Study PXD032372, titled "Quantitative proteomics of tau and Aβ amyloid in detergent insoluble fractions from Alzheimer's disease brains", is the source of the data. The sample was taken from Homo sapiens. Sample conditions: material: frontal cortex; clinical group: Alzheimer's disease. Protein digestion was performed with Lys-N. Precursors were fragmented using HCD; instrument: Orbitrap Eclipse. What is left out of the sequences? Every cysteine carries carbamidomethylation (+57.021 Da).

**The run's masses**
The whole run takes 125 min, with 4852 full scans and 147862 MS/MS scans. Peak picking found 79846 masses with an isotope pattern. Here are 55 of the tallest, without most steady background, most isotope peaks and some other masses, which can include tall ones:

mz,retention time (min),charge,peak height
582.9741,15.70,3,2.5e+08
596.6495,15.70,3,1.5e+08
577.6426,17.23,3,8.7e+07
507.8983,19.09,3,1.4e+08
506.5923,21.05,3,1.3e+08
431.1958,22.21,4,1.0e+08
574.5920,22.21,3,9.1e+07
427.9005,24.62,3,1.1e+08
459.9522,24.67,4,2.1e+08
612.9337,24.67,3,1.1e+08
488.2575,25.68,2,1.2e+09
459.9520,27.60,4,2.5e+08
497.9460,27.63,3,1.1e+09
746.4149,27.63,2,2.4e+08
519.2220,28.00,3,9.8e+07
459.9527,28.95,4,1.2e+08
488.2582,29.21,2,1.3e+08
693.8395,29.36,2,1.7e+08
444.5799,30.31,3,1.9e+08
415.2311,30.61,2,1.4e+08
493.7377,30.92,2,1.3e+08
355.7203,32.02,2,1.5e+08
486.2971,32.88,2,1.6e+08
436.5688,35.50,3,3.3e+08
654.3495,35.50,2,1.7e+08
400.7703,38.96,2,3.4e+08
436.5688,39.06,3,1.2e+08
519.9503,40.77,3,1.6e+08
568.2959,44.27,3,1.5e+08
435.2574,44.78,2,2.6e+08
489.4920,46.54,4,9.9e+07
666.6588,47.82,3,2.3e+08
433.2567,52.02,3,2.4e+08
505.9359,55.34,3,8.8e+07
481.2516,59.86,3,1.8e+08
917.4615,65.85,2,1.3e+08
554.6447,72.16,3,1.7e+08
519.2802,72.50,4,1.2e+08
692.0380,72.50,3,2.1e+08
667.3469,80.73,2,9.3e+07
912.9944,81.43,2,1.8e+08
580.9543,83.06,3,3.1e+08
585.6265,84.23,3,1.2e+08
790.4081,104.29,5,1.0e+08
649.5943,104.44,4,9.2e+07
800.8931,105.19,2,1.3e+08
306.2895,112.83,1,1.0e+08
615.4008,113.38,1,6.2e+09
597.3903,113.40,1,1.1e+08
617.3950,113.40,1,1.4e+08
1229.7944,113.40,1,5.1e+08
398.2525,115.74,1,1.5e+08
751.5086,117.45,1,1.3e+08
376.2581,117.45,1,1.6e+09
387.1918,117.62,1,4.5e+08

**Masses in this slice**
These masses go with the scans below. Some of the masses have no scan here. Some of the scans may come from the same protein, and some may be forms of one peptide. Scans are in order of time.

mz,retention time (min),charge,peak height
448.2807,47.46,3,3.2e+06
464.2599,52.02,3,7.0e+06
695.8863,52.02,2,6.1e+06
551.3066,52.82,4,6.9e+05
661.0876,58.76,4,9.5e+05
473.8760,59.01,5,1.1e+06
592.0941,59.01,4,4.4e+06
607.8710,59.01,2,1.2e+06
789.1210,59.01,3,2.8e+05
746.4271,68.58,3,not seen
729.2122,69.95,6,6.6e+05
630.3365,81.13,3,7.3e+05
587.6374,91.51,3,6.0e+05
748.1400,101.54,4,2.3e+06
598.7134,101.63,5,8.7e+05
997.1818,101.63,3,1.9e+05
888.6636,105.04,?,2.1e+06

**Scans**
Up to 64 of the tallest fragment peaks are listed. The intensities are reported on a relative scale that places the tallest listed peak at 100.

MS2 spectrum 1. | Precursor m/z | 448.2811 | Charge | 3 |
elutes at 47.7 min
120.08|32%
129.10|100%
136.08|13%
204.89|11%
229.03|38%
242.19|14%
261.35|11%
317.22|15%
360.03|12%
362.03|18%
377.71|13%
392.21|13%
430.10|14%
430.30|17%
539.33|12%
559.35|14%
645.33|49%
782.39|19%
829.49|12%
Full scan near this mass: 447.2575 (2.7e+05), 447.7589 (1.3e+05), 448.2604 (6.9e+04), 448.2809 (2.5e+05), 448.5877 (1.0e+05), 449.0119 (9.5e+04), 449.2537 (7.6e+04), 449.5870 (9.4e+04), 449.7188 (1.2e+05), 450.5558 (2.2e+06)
Annotated peaks:
- 129.10: b2²⁺
- 242.19: b4²⁺
- 317.22: y3
- 430.30: y4
- 559.35: y5
Possible identities:
1. KKLLEATELKGI	90%
From: Spectrin alpha chain, non-erythrocytic 1 (SPTAN1, Q13813)

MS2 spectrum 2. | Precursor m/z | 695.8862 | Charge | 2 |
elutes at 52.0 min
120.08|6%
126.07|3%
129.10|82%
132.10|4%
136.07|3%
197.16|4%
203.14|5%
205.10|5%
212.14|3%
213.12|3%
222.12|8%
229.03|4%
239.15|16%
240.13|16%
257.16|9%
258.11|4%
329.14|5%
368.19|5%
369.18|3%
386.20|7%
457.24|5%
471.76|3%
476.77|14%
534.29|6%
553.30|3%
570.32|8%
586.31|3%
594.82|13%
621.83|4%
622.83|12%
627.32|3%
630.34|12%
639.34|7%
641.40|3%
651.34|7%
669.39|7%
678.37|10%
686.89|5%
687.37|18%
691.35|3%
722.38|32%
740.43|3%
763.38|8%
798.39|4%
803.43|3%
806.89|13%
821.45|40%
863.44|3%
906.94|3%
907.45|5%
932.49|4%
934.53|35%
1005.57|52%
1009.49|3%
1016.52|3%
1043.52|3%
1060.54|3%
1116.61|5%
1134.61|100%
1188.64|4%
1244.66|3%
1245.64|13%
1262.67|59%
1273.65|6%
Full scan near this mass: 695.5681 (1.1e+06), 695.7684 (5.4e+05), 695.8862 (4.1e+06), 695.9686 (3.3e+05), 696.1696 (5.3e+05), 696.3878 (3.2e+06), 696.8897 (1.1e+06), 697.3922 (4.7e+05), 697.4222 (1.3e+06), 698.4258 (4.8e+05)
Annotated peaks:
- 132.10: y1
- 136.07: Imm-Y
- 203.14: y2
- 239.15: b2-H2O
- 240.13: b2-NH3
- 257.16: b2
- 258.11: internal QE
- 329.14: internal QEA
- 368.19: b3-H2O
- 369.18: b3-NH3
- 386.20: b3
- 457.24: b4
- 553.30: b5-NH3
- 570.32: b5
- 586.31: b10-NH3²⁺
- 594.82: b10²⁺
- 621.83: b11-NH3²⁺
- 622.83: y11-H2O²⁺
- 630.34: b11²⁺
- 641.40: a6
- 651.34: y5
- 669.39: b6
- 687.37: parent-NH3²⁺
- 722.38: y6
- 740.43: b7
- 821.45: y7
- 934.53: y8
- 1005.57: y9
- 1116.61: y10-H2O
- 1134.61: y10
- 1188.64: b10
- 1244.66: y11-H2O
- 1245.64: y11-NH3
- 1262.67: y11
Possible identities:
1. KQEALVARYEAL	99%
From: Spectrin alpha chain, non-erythrocytic 1 (SPTAN1, Q13813)

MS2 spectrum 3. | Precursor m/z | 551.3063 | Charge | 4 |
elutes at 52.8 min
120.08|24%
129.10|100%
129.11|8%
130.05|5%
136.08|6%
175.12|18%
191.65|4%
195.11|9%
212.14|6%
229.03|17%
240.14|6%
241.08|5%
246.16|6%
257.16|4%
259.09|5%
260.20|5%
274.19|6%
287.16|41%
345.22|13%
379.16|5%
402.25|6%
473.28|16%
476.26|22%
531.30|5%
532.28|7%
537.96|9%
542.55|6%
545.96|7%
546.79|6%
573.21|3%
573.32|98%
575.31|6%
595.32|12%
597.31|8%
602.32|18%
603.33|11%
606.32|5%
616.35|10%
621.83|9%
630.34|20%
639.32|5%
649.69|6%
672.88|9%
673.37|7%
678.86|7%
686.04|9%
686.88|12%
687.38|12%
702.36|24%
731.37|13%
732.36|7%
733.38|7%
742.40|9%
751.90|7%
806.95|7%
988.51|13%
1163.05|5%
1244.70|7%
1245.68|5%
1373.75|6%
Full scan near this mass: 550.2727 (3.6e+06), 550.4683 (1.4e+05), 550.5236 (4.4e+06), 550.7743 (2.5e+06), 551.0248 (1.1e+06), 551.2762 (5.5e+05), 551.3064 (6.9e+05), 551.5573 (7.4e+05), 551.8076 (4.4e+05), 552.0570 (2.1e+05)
Annotated peaks:
- 120.08: b2-H2O²⁺
- 129.11: Imm-R
- 136.08: Imm-Y
- 175.12: y1
- 240.14: b2-NH3
- 246.16: y2
- 257.16: b2
- 287.16: y5²⁺
- 345.22: y3
- 476.26: y4
- 573.32: y5
- 621.83: b11-NH3²⁺
- 630.34: b11²⁺
- 686.88: b12²⁺
- 702.36: y6
- 806.95: b14-NH3²⁺
Possible identities:
1. KQEALVARYEALKEPMVAR	99%
From: Spectrin alpha chain, non-erythrocytic 1 (SPTAN1, Q13813)

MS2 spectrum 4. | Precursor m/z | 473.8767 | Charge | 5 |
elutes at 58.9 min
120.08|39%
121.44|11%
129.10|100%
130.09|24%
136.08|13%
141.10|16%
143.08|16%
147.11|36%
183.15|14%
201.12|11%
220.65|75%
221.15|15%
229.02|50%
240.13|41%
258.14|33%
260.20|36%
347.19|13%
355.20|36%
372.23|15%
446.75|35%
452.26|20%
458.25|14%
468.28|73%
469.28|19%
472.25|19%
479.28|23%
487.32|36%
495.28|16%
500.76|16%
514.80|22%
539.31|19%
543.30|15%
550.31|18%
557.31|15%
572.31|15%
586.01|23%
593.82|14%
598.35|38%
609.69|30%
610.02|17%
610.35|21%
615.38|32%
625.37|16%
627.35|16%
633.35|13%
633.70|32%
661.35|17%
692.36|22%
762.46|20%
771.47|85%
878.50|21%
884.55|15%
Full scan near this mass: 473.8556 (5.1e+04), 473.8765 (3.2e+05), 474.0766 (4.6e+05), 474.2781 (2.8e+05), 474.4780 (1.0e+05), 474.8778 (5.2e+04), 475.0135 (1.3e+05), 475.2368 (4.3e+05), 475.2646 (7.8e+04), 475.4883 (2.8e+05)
Annotated peaks:
- 129.10: y1-H2O
- 130.09: y1-NH3
- 143.08: internal AA
- 147.11: y1
- 240.13: b2-H2O
- 258.14: b2
- 260.20: y2
- 355.20: b3
- 468.28: b4
- 469.28: internal QNLL
- 487.32: y4
- 539.31: b5
- 586.01: y16³⁺
- 598.35: y5-NH3
- 609.69: y17³⁺
- 610.35: b6
- 615.38: y5
- 627.35: b12²⁺
- 771.47: y7
- 878.50: y16²⁺
- 884.55: y8
Possible identities:
1. KEPIAASTNRGKDLIGVQNLLK	99%
From: Spectrin alpha chain, non-erythrocytic 1 (SPTAN1, Q13813)

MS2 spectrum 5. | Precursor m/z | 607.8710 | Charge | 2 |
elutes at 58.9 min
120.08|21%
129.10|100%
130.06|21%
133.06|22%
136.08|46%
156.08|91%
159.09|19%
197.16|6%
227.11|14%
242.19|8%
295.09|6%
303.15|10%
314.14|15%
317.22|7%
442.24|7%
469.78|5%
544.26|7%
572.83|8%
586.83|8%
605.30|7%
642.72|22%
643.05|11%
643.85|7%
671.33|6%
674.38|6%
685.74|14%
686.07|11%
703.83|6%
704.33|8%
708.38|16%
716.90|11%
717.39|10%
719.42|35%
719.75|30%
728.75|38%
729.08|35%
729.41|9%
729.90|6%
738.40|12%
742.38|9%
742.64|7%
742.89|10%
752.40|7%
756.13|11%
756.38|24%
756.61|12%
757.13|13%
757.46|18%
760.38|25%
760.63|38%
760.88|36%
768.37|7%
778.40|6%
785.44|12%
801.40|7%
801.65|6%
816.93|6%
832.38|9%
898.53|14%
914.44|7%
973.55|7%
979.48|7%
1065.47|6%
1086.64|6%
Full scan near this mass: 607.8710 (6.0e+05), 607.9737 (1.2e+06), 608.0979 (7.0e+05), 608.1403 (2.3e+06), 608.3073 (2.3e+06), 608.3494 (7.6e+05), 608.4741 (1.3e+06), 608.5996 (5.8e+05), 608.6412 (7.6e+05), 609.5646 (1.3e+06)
Annotated peaks:
- 242.19: b2
- 317.22: y3
- 785.44: b7
- 898.53: b8
- 973.55: y9
- 1086.64: y10
Possible identities:
1. KLLEATELKGI	90%
From: Spectrin alpha chain, non-erythrocytic 1 (SPTAN1, Q13813)

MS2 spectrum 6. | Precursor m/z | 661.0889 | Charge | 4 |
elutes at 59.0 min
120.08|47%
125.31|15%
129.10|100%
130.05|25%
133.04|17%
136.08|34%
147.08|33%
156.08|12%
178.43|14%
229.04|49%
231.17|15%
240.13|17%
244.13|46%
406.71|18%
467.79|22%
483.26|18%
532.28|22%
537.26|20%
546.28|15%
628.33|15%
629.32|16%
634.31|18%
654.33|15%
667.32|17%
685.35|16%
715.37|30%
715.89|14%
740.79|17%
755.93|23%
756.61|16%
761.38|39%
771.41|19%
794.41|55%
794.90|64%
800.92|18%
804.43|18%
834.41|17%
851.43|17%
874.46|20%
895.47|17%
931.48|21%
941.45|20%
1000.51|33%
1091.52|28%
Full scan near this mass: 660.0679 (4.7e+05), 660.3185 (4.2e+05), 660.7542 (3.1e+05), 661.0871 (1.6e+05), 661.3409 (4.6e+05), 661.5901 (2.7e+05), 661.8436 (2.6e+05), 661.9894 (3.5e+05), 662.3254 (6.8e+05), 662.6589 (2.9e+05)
Annotated peaks:
- 120.08: Imm-F
- 130.05: y1-NH3
- 147.08: y1
- 406.71: b7²⁺
- 628.33: y6-NH3
- 715.37: y13²⁺
- 794.41: y15²⁺
- 941.45: b8
Possible identities:
1. KHQAFEAELSANQSRIDALEKAGQ	90%
From: Spectrin alpha chain, non-erythrocytic 1 (SPTAN1, Q13813)

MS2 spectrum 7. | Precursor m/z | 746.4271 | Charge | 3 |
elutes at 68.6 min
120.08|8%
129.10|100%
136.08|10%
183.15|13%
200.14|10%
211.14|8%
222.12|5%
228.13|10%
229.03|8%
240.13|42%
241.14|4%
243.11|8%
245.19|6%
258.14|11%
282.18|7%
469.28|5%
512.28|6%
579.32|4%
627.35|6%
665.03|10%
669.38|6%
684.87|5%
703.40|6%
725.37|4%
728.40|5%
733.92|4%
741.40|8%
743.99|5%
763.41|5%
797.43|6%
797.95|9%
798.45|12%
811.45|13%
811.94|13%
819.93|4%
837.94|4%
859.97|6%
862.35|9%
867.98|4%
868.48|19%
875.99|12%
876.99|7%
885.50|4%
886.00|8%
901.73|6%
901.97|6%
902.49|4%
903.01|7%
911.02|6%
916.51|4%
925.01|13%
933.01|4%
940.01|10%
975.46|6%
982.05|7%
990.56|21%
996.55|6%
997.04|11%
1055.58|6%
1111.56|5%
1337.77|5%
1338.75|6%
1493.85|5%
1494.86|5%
Annotated peaks:
- 240.13: b2-H2O
- 245.19: y2
- 258.14: b2
- 282.18: internal PIA
- 469.28: y4-H2O
- 627.35: b12²⁺
- 684.87: b13²⁺
- 741.40: b14²⁺
- 797.95: b15²⁺
- 798.45: b8
- 875.99: b17²⁺
- 876.99: y17-NH3²⁺
- 885.50: y17²⁺
- 886.00: y17²⁺ 13C
- 940.01: b18²⁺
- 982.05: y19-NH3²⁺
- 990.56: y19²⁺
- 997.04: b19²⁺
Possible identities:
1. KEPIAASTNRGKDLIGVQNLL	99%
From: Spectrin alpha chain, non-erythrocytic 1 (SPTAN1, Q13813)

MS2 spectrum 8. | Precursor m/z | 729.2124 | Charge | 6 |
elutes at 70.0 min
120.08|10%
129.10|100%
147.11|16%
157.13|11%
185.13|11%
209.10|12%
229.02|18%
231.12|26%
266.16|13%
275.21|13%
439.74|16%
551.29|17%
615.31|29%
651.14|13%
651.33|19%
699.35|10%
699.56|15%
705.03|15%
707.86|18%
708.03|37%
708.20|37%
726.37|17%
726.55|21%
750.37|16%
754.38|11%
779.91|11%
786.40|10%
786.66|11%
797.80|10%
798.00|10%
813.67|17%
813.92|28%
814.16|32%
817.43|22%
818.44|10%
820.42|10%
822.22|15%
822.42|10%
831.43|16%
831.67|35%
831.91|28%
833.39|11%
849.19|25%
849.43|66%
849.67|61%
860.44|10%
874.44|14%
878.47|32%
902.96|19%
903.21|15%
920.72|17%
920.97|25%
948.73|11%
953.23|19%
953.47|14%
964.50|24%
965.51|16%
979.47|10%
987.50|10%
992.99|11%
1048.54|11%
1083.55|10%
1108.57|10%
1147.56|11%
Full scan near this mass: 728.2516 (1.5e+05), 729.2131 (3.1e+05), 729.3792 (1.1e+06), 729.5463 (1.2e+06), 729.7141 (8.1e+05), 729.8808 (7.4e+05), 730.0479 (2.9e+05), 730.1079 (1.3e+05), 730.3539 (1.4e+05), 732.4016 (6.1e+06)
Annotated peaks:
- 120.08: Imm-F
- 129.10: y1-H2O
- 147.11: y1
- 266.16: b2
- 275.21: y2
- 439.74: b8²⁺
- 551.29: y9²⁺
- 615.31: y11²⁺
- 707.86: y38⁶⁺
- 708.03: y38⁶⁺ 13C
- 708.20: y38⁶⁺ 13C2
- 726.37: parent-NH3⁶⁺
- 750.37: b14²⁺
- 817.43: y7
- 878.47: b8
- 964.50: y8
- 979.47: y17-NH3²⁺
- 1083.55: y9-H2O
- 1108.57: y19²⁺
Possible identities:
1. KHALLEADVAAHQDRIDGITIQARQFQDAGHFDAENIKK	90%
From: Spectrin alpha chain, non-erythrocytic 1 (SPTAN1, Q13813)

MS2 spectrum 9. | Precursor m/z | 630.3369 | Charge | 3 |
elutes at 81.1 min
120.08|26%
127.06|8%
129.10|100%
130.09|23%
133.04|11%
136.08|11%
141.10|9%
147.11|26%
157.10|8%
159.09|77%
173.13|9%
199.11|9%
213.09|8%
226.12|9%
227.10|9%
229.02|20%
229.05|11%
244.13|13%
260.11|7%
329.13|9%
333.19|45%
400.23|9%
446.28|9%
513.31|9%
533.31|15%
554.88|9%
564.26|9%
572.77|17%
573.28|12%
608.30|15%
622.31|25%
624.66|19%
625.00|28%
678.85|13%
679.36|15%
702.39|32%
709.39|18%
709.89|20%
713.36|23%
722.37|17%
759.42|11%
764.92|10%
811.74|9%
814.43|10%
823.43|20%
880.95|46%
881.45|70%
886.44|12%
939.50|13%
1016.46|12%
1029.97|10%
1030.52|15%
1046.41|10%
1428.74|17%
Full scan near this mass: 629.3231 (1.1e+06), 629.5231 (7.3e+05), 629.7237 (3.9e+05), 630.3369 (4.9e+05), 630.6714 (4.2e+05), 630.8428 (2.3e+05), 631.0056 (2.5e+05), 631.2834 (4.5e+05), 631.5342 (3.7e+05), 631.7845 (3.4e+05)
Annotated peaks:
- 129.10: y1-H2O
- 130.09: y1-NH3
- 147.11: y1
- 159.09: Imm-W
- 226.12: b2-H2O
- 227.10: b2-NH3
- 244.13: b2
- 333.19: y2
- 446.28: y3
- 533.31: y4
- 564.26: b10-NH3²⁺
- 572.77: b10²⁺
- 622.31: b11²⁺
- 624.66: parent-NH3³⁺
- 625.00: parent-NH3³⁺ 13C
- 678.85: b12²⁺
- 679.36: b12²⁺ 13C
- 709.39: y12²⁺
- 709.89: y12²⁺ 13C
- 713.36: b13-H2O²⁺
- 722.37: b13²⁺
- 814.43: y14-H2O²⁺
- 823.43: y14²⁺
- 880.95: y15²⁺
- 881.45: y15²⁺ 13C
Possible identities:
1. KDEVAARMNEVISLWK	99%
From: Spectrin alpha chain, non-erythrocytic 1 (SPTAN1, Q13813)

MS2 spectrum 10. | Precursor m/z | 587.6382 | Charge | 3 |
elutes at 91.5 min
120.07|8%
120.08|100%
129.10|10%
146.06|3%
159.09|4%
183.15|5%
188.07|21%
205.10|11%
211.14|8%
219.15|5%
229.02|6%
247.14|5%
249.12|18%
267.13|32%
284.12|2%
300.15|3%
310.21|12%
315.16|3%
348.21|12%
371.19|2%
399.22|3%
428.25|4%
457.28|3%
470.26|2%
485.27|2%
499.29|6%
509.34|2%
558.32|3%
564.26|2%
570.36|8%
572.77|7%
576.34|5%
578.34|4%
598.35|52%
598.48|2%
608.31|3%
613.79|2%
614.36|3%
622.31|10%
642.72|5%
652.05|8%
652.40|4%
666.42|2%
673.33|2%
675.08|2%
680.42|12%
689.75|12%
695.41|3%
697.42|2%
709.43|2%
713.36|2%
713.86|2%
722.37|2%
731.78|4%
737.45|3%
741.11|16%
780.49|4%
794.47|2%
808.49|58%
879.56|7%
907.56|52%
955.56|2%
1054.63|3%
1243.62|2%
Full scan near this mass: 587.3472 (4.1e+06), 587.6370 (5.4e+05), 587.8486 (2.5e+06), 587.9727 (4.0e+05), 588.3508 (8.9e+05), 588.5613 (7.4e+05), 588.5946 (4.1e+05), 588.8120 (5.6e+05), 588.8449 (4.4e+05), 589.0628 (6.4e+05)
Compared with scan 9, the neutral mass is about 128.10 Da lighter. Shared peaks include scan 9's b10²⁺, b11²⁺ and b13²⁺. Shifted by that mass: scan 9's y2 to 205.10 (y1 here).
Annotated peaks:
- 159.09: Imm-W
- 205.10: y1
- 564.26: b10-NH3²⁺
- 572.77: b10²⁺
- 613.79: b11-NH3²⁺
- 622.31: b11²⁺
- 713.36: b13-H2O²⁺
- 713.86: b13-NH3²⁺
- 722.37: b13²⁺
- 1243.62: b11
Possible identities:
1. KDEVAARMNEVISLW	90%
From: Spectrin alpha chain, non-erythrocytic 1 (SPTAN1, Q13813)
Apparently also in the isolation window: KADIAVPLVFT (2+), giving y1 120.07, y2 267.13, b3 315.16, b4 428.25, b5 499.29, y5 576.34, b6 598.35, b7 695.41, b8 808.49, b9 907.56, b10 1054.63

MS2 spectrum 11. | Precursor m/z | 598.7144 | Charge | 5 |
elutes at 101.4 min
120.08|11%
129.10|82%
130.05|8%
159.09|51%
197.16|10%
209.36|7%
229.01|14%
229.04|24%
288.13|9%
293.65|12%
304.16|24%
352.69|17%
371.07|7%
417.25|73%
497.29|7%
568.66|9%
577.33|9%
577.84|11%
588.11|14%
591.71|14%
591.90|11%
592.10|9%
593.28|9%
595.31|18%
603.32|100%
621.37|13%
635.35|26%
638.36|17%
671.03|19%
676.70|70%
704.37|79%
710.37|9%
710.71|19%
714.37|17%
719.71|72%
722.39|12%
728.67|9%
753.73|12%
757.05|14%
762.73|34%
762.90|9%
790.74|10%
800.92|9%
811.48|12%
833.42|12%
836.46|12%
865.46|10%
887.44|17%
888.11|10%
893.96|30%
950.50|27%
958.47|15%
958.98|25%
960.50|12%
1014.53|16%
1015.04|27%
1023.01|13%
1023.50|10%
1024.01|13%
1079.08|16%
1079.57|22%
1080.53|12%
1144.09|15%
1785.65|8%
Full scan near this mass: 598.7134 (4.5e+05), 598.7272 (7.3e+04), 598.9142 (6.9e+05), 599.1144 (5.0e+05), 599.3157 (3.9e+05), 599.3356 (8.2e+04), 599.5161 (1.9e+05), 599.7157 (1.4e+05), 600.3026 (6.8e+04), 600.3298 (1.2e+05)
Annotated peaks:
- 120.08: Imm-F
- 130.05: y1-H2O
- 159.09: Imm-W
- 288.13: internal TW
- 293.65: y4-NH3²⁺
- 304.16: y2
- 352.69: y5²⁺
- 417.25: y3
- 577.33: b10²⁺
- 577.84: b10²⁺ 13C
- 595.31: parent-NH3⁵⁺
- 603.32: y4
- 638.36: b16³⁺
- 676.70: b17³⁺
- 704.37: y5
- 719.71: b18³⁺
- 762.73: b19³⁺
- 833.42: y6
- 1014.53: b17²⁺
- 1015.04: b17²⁺ 13C
- 1079.08: b18²⁺
Possible identities:
1. KLADSLRLQQLFRDVEDEETWIRE	90%
From: Spectrin alpha chain, non-erythrocytic 1 (SPTAN1, Q13813)

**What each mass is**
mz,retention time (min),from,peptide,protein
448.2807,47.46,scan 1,KKLLEATELKGI,SPTAN1
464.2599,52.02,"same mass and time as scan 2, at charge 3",KQEALVARYEAL,SPTAN1
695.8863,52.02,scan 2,KQEALVARYEAL,SPTAN1
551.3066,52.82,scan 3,KQEALVARYEALKEPMVAR,SPTAN1
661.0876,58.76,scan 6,KHQAFEAELSANQSRIDALEKAGQ,SPTAN1
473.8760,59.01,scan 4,KEPIAASTNRGKDLIGVQNLLK,SPTAN1
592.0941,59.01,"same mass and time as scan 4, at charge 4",KEPIAASTNRGKDLIGVQNLLK,SPTAN1
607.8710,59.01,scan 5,KLLEATELKGI,SPTAN1
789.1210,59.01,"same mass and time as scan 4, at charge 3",KEPIAASTNRGKDLIGVQNLLK,SPTAN1
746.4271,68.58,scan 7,KEPIAASTNRGKDLIGVQNLL,SPTAN1
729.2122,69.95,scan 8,KHALLEADVAAHQDRIDGITIQARQFQDAGHFDAENIKK,SPTAN1
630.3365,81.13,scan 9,KDEVAARMNEVISLWK,SPTAN1
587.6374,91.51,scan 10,KDEVAARMNEVISLW,SPTAN1
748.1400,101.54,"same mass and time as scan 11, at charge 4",KLADSLRLQQLFRDVEDEETWIRE,SPTAN1
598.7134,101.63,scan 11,KLADSLRLQQLFRDVEDEETWIRE,SPTAN1
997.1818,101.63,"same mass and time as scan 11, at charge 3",KLADSLRLQQLFRDVEDEETWIRE,SPTAN1
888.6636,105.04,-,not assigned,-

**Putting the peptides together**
- Scans 1, 2, 3, 4, 5, 6, 7, 8, 9, 10 and 11: 11 peptides of Spectrin alpha chain, non-erythrocytic 1 (SPTAN1, Q13813). These scans cover residues 613-636, 646-672, 719-776 and 779-824 of its 2472 residues.